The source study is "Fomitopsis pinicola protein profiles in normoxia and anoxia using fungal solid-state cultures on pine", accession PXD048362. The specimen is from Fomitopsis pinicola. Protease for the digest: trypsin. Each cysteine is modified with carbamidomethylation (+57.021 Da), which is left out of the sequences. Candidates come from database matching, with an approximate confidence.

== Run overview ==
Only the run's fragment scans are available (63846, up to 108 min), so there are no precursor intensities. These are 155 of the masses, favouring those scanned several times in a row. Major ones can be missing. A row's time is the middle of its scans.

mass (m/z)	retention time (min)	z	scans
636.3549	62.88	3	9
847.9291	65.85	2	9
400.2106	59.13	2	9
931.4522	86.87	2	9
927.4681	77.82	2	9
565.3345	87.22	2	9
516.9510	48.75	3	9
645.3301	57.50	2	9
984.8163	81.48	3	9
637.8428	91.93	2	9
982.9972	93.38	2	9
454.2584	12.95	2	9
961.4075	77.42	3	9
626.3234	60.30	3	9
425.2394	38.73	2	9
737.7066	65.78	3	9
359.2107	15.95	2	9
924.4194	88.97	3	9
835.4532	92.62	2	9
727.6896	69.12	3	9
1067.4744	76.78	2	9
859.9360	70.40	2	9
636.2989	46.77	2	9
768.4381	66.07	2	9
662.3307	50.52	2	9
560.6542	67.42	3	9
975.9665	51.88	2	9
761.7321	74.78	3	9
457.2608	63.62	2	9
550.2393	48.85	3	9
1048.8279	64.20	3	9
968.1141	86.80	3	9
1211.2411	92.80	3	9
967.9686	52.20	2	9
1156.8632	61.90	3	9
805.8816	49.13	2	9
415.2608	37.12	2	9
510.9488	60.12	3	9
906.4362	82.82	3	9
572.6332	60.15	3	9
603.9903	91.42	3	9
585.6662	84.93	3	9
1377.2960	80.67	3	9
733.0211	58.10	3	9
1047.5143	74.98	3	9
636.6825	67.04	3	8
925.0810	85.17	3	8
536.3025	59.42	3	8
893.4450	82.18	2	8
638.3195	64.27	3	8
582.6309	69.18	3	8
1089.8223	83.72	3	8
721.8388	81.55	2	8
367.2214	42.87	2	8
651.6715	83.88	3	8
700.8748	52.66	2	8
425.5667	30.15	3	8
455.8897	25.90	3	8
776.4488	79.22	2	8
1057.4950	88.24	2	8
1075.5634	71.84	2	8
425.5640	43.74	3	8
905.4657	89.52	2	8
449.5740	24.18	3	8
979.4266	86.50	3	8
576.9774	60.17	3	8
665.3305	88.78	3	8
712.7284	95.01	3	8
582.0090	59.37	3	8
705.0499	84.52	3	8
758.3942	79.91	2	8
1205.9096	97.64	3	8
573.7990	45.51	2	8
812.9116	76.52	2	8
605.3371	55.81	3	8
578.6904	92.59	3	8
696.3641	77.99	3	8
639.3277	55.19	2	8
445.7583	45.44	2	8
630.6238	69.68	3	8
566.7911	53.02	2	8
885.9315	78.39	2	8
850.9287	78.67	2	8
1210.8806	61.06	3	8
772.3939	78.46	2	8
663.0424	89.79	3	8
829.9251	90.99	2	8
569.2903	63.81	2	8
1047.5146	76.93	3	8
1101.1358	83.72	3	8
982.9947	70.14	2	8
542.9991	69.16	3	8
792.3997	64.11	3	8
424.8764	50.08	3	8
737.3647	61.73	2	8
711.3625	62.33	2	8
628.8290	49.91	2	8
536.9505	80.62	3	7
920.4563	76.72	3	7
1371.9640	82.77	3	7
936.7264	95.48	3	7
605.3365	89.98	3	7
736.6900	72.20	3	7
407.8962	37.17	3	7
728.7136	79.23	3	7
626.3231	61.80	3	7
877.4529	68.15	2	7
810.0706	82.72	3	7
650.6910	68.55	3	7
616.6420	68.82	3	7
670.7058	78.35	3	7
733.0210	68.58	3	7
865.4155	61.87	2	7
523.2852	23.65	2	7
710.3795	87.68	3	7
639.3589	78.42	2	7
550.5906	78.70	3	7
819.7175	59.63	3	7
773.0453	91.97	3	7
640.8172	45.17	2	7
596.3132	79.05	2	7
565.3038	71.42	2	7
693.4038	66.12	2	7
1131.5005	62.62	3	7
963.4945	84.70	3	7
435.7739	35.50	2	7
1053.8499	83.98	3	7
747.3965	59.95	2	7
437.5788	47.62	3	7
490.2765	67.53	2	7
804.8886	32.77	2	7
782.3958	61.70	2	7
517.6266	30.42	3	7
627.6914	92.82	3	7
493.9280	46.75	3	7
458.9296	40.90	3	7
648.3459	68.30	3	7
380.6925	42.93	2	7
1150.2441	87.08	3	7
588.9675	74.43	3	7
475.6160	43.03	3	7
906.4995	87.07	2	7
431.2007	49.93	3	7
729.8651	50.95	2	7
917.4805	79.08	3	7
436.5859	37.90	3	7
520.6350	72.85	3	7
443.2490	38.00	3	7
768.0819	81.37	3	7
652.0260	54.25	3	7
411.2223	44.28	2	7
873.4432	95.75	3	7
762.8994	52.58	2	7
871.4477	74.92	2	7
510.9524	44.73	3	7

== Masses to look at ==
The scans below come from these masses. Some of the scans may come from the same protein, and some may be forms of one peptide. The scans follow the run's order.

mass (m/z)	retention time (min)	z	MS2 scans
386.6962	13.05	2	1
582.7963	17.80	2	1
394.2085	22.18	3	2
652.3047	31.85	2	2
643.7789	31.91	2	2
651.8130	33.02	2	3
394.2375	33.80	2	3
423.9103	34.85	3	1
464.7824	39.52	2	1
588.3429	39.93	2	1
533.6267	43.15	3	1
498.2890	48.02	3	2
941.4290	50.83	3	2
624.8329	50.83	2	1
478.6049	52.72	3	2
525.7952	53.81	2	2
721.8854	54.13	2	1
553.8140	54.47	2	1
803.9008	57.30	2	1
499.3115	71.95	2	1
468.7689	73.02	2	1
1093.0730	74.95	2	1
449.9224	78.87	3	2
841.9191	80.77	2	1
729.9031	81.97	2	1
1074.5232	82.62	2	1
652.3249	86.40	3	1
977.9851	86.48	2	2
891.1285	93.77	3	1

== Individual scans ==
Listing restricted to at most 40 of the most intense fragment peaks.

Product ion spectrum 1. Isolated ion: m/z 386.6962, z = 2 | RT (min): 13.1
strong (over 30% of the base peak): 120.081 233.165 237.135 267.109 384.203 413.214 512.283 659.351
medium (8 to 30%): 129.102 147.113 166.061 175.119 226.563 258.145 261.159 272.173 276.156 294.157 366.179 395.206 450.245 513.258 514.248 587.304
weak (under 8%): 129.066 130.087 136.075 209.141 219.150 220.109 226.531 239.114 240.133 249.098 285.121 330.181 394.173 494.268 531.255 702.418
Peak annotations: none
Possible sequences: unknown

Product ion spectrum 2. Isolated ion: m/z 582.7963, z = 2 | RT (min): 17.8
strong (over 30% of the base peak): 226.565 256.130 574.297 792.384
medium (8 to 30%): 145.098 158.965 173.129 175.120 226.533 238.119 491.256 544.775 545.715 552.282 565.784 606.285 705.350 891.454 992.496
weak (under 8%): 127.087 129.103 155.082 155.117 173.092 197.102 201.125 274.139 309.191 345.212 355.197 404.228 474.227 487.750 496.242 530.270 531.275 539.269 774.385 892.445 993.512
Peak annotations: {"175.120": "y(1)", "404.228": "y(4)", "491.256": "y(5)", "606.285": "y(6)", "705.350": "y(7)", "792.384": "y(8)", "891.454": "y(9)", "992.496": "y(10)", "173.092": "b(2)", "274.139": "b(3)", "474.227": "y(5)-17", "774.385": "y(8)-18", "487.750": "y(10)-18^2", "155.082": "b(2)-18", "256.130": "b(3)-18", "355.197": "b(4)-18", "145.098": "a(2)", "173.129": "int(TV-28)", "201.125": "int(TV)"}
Possible sequences:
  ATTVSVDSGATR (0.99)

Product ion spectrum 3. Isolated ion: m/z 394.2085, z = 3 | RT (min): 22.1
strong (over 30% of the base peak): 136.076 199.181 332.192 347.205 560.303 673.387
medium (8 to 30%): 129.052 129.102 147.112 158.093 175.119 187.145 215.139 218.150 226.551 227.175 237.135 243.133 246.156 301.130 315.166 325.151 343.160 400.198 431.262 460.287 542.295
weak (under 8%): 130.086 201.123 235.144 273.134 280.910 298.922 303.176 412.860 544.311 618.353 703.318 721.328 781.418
Peak annotations: {"175.119": "y(1)", "246.156": "y(2)", "347.205": "y(3)", "460.287": "y(4)", "618.353": "y(6)", "781.418": "y(7)", "400.198": "b(3)", "721.328": "b(6)", "158.093": "y(1)-17", "544.311": "y(5)-17", "703.318": "b(6)-18", "235.144": "a(2)", "136.076": "imm(Y)"}
Possible sequences:
  YVHYGTITAR (0.99)

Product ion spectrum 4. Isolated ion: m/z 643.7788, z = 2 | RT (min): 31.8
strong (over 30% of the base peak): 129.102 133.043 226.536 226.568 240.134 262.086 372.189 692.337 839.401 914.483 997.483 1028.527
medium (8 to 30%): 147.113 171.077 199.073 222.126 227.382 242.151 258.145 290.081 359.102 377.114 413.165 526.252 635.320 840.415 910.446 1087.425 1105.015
Peak annotations: {"147.113": "y(1)", "635.320": "y(6)", "692.337": "y(7)", "910.446": "y(9)", "997.483": "y(10)", "290.081": "b(2)", "377.114": "b(3)", "129.102": "y(1)-18", "359.102": "b(3)-18", "133.043": "a(1)", "262.086": "a(2)"}
Possible sequences:
  CESAFGSGACLK (0.99)

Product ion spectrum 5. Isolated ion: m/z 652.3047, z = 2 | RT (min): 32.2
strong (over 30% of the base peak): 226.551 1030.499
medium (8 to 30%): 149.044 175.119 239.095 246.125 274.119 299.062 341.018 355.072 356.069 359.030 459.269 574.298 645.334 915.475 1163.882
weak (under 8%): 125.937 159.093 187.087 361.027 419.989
Peak annotations: {"175.119": "y(1)", "459.269": "y(4)", "574.298": "y(5)", "645.334": "y(6)", "915.475": "y(9)", "1030.499": "y(10)", "274.119": "b(2)", "246.125": "a(2)", "159.093": "imm(W)"}
Possible sequences:
  SWDGNVAN(deam)GVQR (0.98)

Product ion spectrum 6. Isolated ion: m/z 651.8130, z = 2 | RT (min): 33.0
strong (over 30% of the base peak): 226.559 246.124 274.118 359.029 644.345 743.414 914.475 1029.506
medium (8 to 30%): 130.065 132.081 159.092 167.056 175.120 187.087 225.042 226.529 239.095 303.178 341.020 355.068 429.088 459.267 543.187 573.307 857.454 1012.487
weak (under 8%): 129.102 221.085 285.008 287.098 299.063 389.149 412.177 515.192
Relative to scan 5, the neutral mass is about 0.98 Da lighter. Recurring here: scan 5's b(2), y(1) and y(4). Moved by the same mass: scan 5's y(5) to 573.307, y(6) to 644.345, y(9) to 914.475, y(10) to 1029.506.
Peak annotations: {"175.120": "y(1)", "303.178": "y(2)", "459.267": "y(4)", "573.307": "y(5)", "644.345": "y(6)", "743.414": "y(7)", "857.454": "y(8)", "914.475": "y(9)", "1029.506": "y(10)", "274.118": "b(2)", "389.149": "b(3)", "1012.487": "y(10)-17", "543.187": "b(5)-17", "246.124": "a(2)", "287.098": "int(DGN)", "159.092": "imm(W)"}
Possible sequences:
  SWDGNVANGVQR (0.99)

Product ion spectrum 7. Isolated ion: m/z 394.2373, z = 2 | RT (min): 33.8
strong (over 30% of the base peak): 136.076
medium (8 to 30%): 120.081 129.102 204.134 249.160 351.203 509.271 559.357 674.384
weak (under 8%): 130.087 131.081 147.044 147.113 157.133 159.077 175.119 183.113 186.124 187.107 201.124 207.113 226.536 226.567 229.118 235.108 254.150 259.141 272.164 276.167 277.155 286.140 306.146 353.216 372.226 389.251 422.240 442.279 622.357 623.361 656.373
Peak annotations: {"175.119": "y(1)", "276.167": "y(2)", "389.251": "y(3)", "559.357": "y(5)", "674.384": "y(6)", "229.118": "b(2)", "286.140": "b(3)", "259.141": "y(2)-17", "372.226": "y(3)-17", "656.373": "y(6)-18", "201.124": "a(2)"}
Possible sequences:
  LDGLITR (0.95)
Looks chimeric with: YLSAFGK, charge 2, m/z 393.21; its peaks: y(1) 147.113, y(2) 204.134, b(2) 277.155, y(3) 351.203, y(4) 422.240, y(5) 509.271, y(6) 622.357

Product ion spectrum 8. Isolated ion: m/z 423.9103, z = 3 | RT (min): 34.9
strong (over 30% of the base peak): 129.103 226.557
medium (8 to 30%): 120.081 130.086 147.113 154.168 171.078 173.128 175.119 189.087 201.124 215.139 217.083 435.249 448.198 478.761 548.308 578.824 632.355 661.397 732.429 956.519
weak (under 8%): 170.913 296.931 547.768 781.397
Peak annotations: {"147.113": "y(1)", "548.308": "y(5)", "661.397": "y(6)", "732.429": "y(7)", "435.249": "y(8)^2", "956.519": "y(9)", "478.761": "y(9)^2", "578.824": "y(11)^2", "201.124": "b(2)", "129.103": "y(1)-18", "130.086": "y(1)-17", "173.128": "a(2)"}
Possible sequences:
  LSLSHALSQSVK (0.99)

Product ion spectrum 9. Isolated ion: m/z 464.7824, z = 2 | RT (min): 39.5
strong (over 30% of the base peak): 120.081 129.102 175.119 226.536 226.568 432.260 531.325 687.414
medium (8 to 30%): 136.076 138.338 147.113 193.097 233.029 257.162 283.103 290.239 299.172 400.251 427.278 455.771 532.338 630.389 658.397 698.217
Peak annotations: {"175.119": "y(1)", "432.260": "y(4)", "531.325": "y(5)", "630.389": "y(6)", "687.414": "y(7)", "299.172": "b(4)", "257.162": "y(5)-18^2"}
Possible sequences:
  GAIGVVISGR (0.99)

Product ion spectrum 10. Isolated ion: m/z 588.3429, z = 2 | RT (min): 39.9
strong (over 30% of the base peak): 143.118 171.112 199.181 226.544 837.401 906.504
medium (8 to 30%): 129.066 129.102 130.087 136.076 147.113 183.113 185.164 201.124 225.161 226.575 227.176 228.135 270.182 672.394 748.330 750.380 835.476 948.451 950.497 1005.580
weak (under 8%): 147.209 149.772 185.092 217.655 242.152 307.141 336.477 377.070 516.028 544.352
Peak annotations: {"147.113": "y(1)", "544.352": "y(5)", "672.394": "y(6)", "835.476": "y(7)", "906.504": "y(8)", "1005.580": "y(9)", "171.112": "b(2)", "270.182": "b(3)", "129.102": "y(1)-18", "130.087": "y(1)-17", "143.118": "a(2)", "242.152": "int(AVA)", "136.076": "imm(Y)"}
Possible sequences:
  VAVAYQNAVIK (0.99)

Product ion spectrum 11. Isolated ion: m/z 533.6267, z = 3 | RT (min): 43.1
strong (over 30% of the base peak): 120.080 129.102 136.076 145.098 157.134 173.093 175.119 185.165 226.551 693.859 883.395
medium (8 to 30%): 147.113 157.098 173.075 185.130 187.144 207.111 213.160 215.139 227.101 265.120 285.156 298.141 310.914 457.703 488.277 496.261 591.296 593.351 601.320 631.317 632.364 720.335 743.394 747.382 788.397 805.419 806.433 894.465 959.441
Peak annotations: {"175.119": "y(1)", "593.351": "y(4)", "488.277": "y(8)^2", "601.320": "y(10)^2", "693.859": "y(13)^2", "743.394": "y(14)^2", "213.160": "b(2)", "788.397": "y(6)-17", "185.165": "a(2)", "285.156": "int(VGGA)", "298.141": "int(APE)", "631.317": "int(PDVYR)", "136.076": "imm(Y)"}
Possible sequences:
  LVGGAPEAVPDVYRR (0.99)

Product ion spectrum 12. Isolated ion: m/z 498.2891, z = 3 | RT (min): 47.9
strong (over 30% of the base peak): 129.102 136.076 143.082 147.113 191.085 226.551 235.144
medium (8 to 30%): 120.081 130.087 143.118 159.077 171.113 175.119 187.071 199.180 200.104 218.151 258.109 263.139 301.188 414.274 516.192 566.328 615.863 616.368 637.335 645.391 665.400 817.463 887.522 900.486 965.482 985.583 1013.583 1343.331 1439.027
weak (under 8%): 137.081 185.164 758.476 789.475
Peak annotations: {"147.113": "y(1)", "218.151": "y(2)", "414.274": "y(4)", "566.328": "y(10)^2", "615.863": "y(11)^2", "665.400": "y(12)^2", "263.139": "b(2)", "129.102": "y(1)-18", "130.087": "y(1)-17", "235.144": "a(2)", "136.076": "imm(Y)", "137.081": "imm(Y)+i", "616.368": "y(11)^2+i"}
Possible sequences:
  YVVSYRPTLPVAK (0.99)

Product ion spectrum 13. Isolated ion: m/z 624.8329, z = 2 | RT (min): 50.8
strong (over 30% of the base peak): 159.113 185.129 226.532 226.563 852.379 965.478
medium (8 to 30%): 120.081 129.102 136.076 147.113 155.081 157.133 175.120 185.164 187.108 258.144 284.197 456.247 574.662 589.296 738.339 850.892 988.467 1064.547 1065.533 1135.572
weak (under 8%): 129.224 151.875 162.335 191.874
Peak annotations: {"175.120": "y(1)", "738.339": "y(6)", "852.379": "y(7)", "965.478": "y(8)", "1064.547": "y(9)", "1135.572": "y(10)", "185.129": "b(2)", "284.197": "b(3)", "157.133": "a(2)", "136.076": "imm(Y)"}
Possible sequences:
  LAVLNDEGVYR (0.99)

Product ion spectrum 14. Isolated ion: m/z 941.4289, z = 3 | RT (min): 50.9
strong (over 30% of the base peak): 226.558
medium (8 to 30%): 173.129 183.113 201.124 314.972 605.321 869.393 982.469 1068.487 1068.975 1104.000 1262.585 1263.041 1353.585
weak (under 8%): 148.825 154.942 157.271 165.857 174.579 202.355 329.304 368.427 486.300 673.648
Peak annotations: {"605.321": "y(6)", "982.469": "y(19)^2", "1068.487": "y(21)^2", "1104.000": "y(22)^2", "201.124": "b(2)", "1353.585": "y(27)-17^2", "183.113": "b(2)-18", "173.129": "a(2)"}
Possible sequences:
  VTVDNSAGDTDSLGHNTDGFDVSASNVK (0.60)
  anything else (0.40)

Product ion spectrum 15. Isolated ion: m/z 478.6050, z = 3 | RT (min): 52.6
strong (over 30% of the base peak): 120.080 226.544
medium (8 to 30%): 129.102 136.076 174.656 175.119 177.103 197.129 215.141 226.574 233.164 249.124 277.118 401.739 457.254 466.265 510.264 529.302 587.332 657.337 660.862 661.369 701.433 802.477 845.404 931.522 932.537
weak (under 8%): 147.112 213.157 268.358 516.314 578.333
Peak annotations: {"175.119": "y(1)", "516.314": "y(4)", "701.433": "y(6)", "802.477": "y(7)", "401.739": "y(7)^2", "931.522": "y(8)", "466.265": "y(8)^2", "587.332": "y(10)^2", "660.862": "y(11)^2", "457.254": "y(8)-18^2", "233.164": "a(2)", "120.080": "imm(F)", "661.369": "y(11)^2+i"}
Possible sequences:
  IFEIETGKELVR (0.99)

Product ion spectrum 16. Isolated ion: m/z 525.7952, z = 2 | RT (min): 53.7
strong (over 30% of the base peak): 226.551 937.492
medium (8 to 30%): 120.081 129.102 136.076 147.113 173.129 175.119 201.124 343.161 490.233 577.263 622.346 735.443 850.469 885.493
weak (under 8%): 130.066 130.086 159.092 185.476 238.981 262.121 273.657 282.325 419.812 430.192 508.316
Peak annotations: {"147.113": "y(1)", "508.316": "y(4)", "735.443": "y(6)", "850.469": "y(7)", "937.492": "y(8)", "201.124": "b(2)", "129.102": "y(1)-18", "130.086": "y(1)-17", "173.129": "a(2)", "343.161": "int(DIN)", "430.192": "int(SDIN)", "490.233": "int(DINF)", "120.081": "imm(F)"}
Possible sequences:
  ISDINFITK (0.99)

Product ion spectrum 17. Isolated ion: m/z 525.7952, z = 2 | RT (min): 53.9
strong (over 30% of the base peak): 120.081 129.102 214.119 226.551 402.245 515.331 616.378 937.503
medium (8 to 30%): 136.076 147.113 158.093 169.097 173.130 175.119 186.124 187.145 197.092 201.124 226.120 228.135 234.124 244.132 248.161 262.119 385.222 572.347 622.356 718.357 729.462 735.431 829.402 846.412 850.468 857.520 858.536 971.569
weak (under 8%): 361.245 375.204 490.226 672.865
Same precursor as scan 16 and at about the same time. Recurring here: that scan's b(2), y(1), y(7) and y(8).
Peak annotations: {"147.113": "y(1)", "248.161": "y(2)", "361.245": "y(3)", "622.356": "y(5)", "850.468": "y(7)", "937.503": "y(8)", "201.124": "b(2)", "129.102": "y(1)-18", "173.130": "a(2)", "120.081": "imm(F)"}
Possible sequences:
  ISDINFITK (0.99)
Looks chimeric with: VNFDKNQITLGGLR, charge 3, m/z 525.63; its peaks: y(1) 175.119, b(2) 214.119, y(4) 402.245, y(5) 515.331, y(6) 616.378, b(6) 718.357, y(7) 729.462, b(7) 846.412, y(8) 857.520, y(9) 971.569

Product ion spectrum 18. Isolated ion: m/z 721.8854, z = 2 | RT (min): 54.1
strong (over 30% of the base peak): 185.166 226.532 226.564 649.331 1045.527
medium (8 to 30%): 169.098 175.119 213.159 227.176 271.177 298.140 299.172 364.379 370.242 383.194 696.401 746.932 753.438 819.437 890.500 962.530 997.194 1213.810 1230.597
Peak annotations: {"175.119": "y(1)", "649.331": "y(5)", "819.437": "y(7)", "1045.527": "y(9)", "1230.597": "y(12)", "213.159": "b(2)", "185.166": "a(2)", "298.140": "int(APE)", "383.194": "int(AVPD)"}
Possible sequences:
  LVGGAPEAVPDVYR (0.90)

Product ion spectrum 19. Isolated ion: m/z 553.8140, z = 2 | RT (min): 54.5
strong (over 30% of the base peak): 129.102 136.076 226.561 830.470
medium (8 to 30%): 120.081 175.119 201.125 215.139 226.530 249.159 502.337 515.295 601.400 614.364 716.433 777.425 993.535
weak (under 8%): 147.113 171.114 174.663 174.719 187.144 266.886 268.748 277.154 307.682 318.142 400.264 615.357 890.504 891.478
Peak annotations: {"175.119": "y(1)", "502.337": "y(4)", "601.400": "y(5)", "716.433": "y(6)", "830.470": "y(7)", "993.535": "y(8)", "277.154": "b(2)", "249.159": "a(2)", "136.076": "imm(Y)"}
Possible sequences:
  IYNDVITLR (0.99)
Looks chimeric with: GLKDDLELYVDRPK, charge 3, m/z 554.30; its peaks: y(1) 147.113, b(2) 171.114, y(3) 400.264, y(4) 515.295, y(5) 614.364, y(6) 777.425, y(7) 890.504

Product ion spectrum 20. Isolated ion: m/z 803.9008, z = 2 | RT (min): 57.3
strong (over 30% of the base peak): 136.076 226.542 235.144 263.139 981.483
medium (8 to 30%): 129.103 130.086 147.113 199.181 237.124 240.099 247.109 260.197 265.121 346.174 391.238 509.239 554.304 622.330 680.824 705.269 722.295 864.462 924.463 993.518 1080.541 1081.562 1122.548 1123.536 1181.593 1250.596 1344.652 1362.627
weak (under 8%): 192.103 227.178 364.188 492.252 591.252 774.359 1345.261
Peak annotations: {"147.113": "y(1)", "260.197": "y(2)", "391.238": "y(3)", "554.304": "y(4)", "924.463": "y(8)", "981.483": "y(9)", "1080.541": "y(10)", "1181.593": "y(11)", "1344.652": "y(12)", "263.139": "b(2)", "129.103": "y(1)-18", "130.086": "y(1)-17", "509.239": "b(4)-18", "235.144": "a(2)", "237.124": "int(YT-28)", "247.109": "int(YT-18)", "265.121": "int(YT)", "346.174": "int(VYT-18)", "364.188": "int(VYT)", "136.076": "imm(Y)"}
Possible sequences:
  YVYTVGGNQAYMIK (0.99)
Looks chimeric with: IIQQEEEIFQTAR, charge 2, m/z 802.92; its peaks: y(5) 622.330, y(7) 864.462, y(9) 1122.548, y(10) 1250.596

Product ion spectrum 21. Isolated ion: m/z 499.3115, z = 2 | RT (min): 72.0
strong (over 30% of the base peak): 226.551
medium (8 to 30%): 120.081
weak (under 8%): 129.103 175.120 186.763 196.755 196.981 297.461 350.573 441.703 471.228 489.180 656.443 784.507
Peak annotations: {"175.120": "y(1)", "656.443": "y(6)", "784.507": "y(8)"}
Possible sequences:
  GGVGALAALIR (0.90)

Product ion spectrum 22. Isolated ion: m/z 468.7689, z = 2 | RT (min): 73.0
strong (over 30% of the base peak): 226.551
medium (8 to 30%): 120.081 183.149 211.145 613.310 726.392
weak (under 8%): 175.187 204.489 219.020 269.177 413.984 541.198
Peak annotations: {"613.310": "y(5)", "726.392": "y(6)", "211.145": "b(2)", "183.149": "a(2)", "120.081": "imm(F)"}
Possible sequences:
  LPLGSFFR (0.90)

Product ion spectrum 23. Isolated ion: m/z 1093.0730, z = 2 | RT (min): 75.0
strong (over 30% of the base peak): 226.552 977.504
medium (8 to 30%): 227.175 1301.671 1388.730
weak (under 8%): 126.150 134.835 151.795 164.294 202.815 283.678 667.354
Peak annotations: {"977.504": "y(8)", "1301.671": "y(12)", "1388.730": "y(13)", "227.175": "b(2)"}
Possible sequences:
  LLLEAQESPAGVPQTFVEEK (0.60)
  anything else (0.40)

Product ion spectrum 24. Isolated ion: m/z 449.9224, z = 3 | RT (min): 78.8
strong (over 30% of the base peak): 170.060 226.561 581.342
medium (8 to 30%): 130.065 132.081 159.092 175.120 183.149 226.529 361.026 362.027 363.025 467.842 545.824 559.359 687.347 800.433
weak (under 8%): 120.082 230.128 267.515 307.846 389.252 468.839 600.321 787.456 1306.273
Against scan 7, the neutral mass is about 560.29 Da heavier. Shared peaks include that scan's y(1), y(3) and y(5).
Peak annotations: {"175.120": "y(1)", "389.252": "y(3)", "559.359": "y(5)", "545.824": "y(9)^2", "581.342": "y(10)^2", "230.128": "a(2)", "120.082": "imm(F)", "159.092": "imm(W)"}
Possible sequences:
  WAFRLDGLITR (0.99)

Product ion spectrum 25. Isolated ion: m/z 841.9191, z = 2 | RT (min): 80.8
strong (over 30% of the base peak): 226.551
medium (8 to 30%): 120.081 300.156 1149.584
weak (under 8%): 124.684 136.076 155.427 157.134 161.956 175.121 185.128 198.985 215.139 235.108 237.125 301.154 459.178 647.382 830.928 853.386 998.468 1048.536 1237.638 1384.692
Peak annotations: {"1048.536": "y(9)", "1149.584": "y(10)", "185.128": "b(2)", "300.156": "b(3)", "157.134": "a(2)", "120.081": "imm(F)"}
Possible sequences:
  LADFSTCELSDALIK (0.90)

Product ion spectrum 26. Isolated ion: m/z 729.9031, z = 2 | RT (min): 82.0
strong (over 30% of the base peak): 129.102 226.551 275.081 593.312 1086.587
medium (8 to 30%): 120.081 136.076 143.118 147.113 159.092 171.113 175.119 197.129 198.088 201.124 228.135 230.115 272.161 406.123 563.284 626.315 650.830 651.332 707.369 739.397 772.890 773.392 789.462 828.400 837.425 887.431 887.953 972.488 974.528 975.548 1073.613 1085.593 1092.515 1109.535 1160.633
Peak annotations: {"147.113": "y(1)", "563.284": "y(5)", "789.462": "y(7)", "974.528": "y(9)", "1073.613": "y(10)", "1160.633": "y(11)", "171.113": "b(2)", "129.102": "y(1)-18", "143.118": "a(2)"}
Possible sequences:
  AVQSVGQIIGEVMK (0.99)

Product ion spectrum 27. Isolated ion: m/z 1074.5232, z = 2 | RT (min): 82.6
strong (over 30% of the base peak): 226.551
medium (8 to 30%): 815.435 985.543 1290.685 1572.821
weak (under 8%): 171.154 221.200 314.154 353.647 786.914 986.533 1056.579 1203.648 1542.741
Peak annotations: {"815.435": "y(8)", "985.543": "y(10)", "1056.579": "y(11)", "1203.648": "y(12)", "1290.685": "y(13)", "1572.821": "y(17)", "786.914": "y(17)^2", "314.154": "b(3)-18", "1542.741": "b(17)-18"}
Possible sequences:
  MSLEDPGGASFAGIGGLGEQVR (0.90)

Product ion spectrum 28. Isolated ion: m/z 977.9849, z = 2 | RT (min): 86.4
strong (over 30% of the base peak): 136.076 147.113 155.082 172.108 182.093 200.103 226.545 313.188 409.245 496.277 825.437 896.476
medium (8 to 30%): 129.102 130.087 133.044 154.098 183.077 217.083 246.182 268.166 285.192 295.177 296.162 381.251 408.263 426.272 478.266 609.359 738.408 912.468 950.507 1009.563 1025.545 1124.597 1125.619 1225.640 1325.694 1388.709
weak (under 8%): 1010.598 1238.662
Peak annotations: {"912.468": "y(7)", "1025.545": "y(8)", "1124.597": "y(9)", "1238.662": "y(10)", "1325.694": "y(11)"}
Possible sequences:
  GNGGSGTVSNVLFENFISR (0.90)

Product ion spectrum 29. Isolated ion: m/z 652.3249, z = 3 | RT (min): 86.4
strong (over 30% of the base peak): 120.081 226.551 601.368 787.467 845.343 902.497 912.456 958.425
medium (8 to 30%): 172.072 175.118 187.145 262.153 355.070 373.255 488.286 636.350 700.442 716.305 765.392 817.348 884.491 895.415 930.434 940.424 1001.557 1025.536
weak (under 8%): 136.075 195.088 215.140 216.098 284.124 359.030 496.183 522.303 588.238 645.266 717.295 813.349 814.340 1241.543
Peak annotations: {"175.118": "y(1)", "262.153": "y(2)", "522.303": "y(4)", "636.350": "y(5)", "765.392": "y(6)", "912.456": "y(7)", "1025.536": "y(8)", "172.072": "b(2)", "930.434": "b(11)", "813.349": "b(10)-18", "814.340": "b(10)-17", "120.081": "imm(F)"}
Possible sequences:
  GNGGSGTVSNVLFENFISR (0.90)

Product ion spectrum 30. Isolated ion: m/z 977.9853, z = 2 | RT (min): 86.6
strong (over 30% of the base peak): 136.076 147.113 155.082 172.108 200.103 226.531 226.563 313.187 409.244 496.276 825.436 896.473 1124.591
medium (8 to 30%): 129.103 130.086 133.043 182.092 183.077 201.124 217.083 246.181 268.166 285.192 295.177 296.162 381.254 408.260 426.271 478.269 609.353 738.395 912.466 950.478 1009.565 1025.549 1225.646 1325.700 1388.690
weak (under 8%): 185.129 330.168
Same precursor as scan 28 and at about the same time. Recurring here: scan 28's y(7), y(8), y(9) and y(11).
Peak annotations: {"912.466": "y(7)", "1025.549": "y(8)", "1124.591": "y(9)", "1325.700": "y(11)"}
Possible sequences:
  GNGGSGTVSNVLFENFISR (0.60)
  anything else (0.40)

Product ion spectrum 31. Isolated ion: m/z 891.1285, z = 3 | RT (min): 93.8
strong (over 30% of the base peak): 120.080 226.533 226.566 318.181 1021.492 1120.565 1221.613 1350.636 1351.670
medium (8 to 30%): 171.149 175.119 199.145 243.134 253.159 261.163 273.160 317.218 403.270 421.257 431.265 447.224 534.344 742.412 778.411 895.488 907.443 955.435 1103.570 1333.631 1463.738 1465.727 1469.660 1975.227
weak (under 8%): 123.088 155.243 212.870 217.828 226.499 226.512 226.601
Peak annotations: none
Possible sequences: unassigned
Part of the spectrum fits: LGFLETVNEEDIFVR, charge 2, m/z 890.96; its peaks: y(1) 175.119, b(3) 318.181, y(3) 421.257, b(4) 431.265, y(6) 778.411, y(8) 1021.492, y(9) 1120.565, y(10) 1221.613, y(12) 1463.738

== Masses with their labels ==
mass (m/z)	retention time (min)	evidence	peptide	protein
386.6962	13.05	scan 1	unassigned	-
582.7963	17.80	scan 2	ATTVSVDSGATR	endo-polygalacturonase (S8G0F9)
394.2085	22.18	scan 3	YVHYGTITAR	GH16 domain-containing protein (S8DRD2)
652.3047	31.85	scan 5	SWDGNVAN(deam)GVQR	Pectate lyase superfamily protein domain-containing protein (S8DW34)
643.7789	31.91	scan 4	CESAFGSGACLK	Pectate lyase superfamily protein domain-containing protein (S8DW34)
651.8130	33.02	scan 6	SWDGNVANGVQR	Pectate lyase superfamily protein domain-containing protein (S8DW34)
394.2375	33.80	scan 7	LDGLITR	Pectate lyase superfamily protein domain-containing protein (S8DW34)
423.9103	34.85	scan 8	LSLSHALSQSVK	DUF155-domain-containing protein (A0A165R979)
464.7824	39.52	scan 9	GAIGVVISGR	RraA-like protein (S8FTJ2)
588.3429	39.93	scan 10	VAVAYQNAVIK	Striatin N-terminal domain-containing protein (S8EJT3)
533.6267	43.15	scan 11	LVGGAPEAVPDVYRR	Peptidase S9 prolyl oligopeptidase catalytic domain-containing protein (S8DYX2)
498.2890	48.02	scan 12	YVVSYRPTLPVAK	26S proteasome subunit P45 (A0A165NTC5)
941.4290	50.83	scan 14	VTVDNSAGDTDSLGHNTDGFDVSASNVK (uncertain)	endo-polygalacturonase (S8G0F9), if the peptide is right
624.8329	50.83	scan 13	LAVLNDEGVYR	Probable vacuolar protein sorting-associated protein 16 homolog (S8F8S2)
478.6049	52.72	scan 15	IFEIETGKELVR	Striatin N-terminal domain-containing protein (S8EJT3)
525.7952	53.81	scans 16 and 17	ISDINFITK	endo-polygalacturonase (S8G0F9)
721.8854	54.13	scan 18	LVGGAPEAVPDVYR	Peptidase S9 prolyl oligopeptidase catalytic domain-containing protein (S8DYX2)
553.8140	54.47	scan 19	IYNDVITLR	DUF155-domain-containing protein (A0A165R979)
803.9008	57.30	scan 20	YVYTVGGNQAYMIK	Pectate lyase superfamily protein domain-containing protein (S8DW34)
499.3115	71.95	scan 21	GGVGALAALIR	Replication factor C subunit 1 (A0A165UA35)
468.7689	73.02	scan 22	LPLGSFFR	Probable vacuolar protein sorting-associated protein 16 homolog (S8F8S2)
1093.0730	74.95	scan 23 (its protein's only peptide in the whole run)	LLLEAQESPAGVPQTFVEEK (uncertain)	PWI domain-containing protein (A0A165QXA0), if the peptide is right (rests on one peptide)
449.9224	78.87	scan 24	WAFRLDGLITR	Pectate lyase superfamily protein domain-containing protein (S8DW34)
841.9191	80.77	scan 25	LADFSTCELSDALIK	RraA-like protein (S8FTJ2)
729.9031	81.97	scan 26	AVQSVGQIIGEVMK	26S proteasome subunit P45 (A0A165NTC5)
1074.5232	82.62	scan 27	MSLEDPGGASFAGIGGLGEQVR	26S proteasome subunit P45 (A0A165NTC5)
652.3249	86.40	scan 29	GNGGSGTVSNVLFENFISR	Pectate lyase superfamily protein domain-containing protein (S8DW34)
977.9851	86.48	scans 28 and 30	GNGGSGTVSNVLFENFISR	Pectate lyase superfamily protein domain-containing protein (S8DW34)
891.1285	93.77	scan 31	unassigned	-

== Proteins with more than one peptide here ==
- Scans 2, 16 and 17: 2 peptides of endo-polygalacturonase (FOMPIDRAFT_87728, S8G0F9, Fomitopsis schrenkii). These scans cover residues 302-322 of its 361 residues. Scan 14 may belong here too.
- Scans 4, 5, 6, 7, 20, 24, 28 and 29: 6 peptides of Pectate lyase superfamily protein domain-containing protein (FOMPIDRAFT_131096, S8DW34, Fomitopsis schrenkii). These scans cover residues 96-106, 259-291, 323-334 and 368-379 of its 443 residues. Scan 30 may belong here too.
- Scans 8 and 19: 2 peptides of DUF155-domain-containing protein (DAEQUDRAFT_810640, A0A165R979, Daedalea quercina). These scans cover residues 277-285 and 294-305 of its 444 residues.
- Scans 9 and 25: 2 peptides of RraA-like protein (FOMPIDRAFT_1027795, S8FTJ2, Fomitopsis schrenkii). These scans cover residues 10-24 and 109-118 of its 234 residues.
- Scans 10 and 15: 2 peptides of Striatin N-terminal domain-containing protein (FOMPIDRAFT_61493, S8EJT3, Fomitopsis schrenkii). These scans cover residues 654-676 of its 805 residues.
- Scans 11 and 18: 2 peptides of Peptidase S9 prolyl oligopeptidase catalytic domain-containing protein (FOMPIDRAFT_1024913, S8DYX2, Fomitopsis schrenkii). These scans cover residues 556-570 of its 669 residues.
- Scans 12, 26 and 27: 3 peptides of 26S proteasome subunit P45 (DAEQUDRAFT_397278, A0A165NTC5, Daedalea quercina). These scans cover residues 60-73, 90-102 and 133-154 of its 399 residues.
- Scans 13 and 22: 2 peptides of Probable vacuolar protein sorting-associated protein 16 homolog (FOMPIDRAFT_1043679, S8F8S2, Fomitopsis schrenkii). These scans cover residues 103-113 and 589-596 of its 844 residues.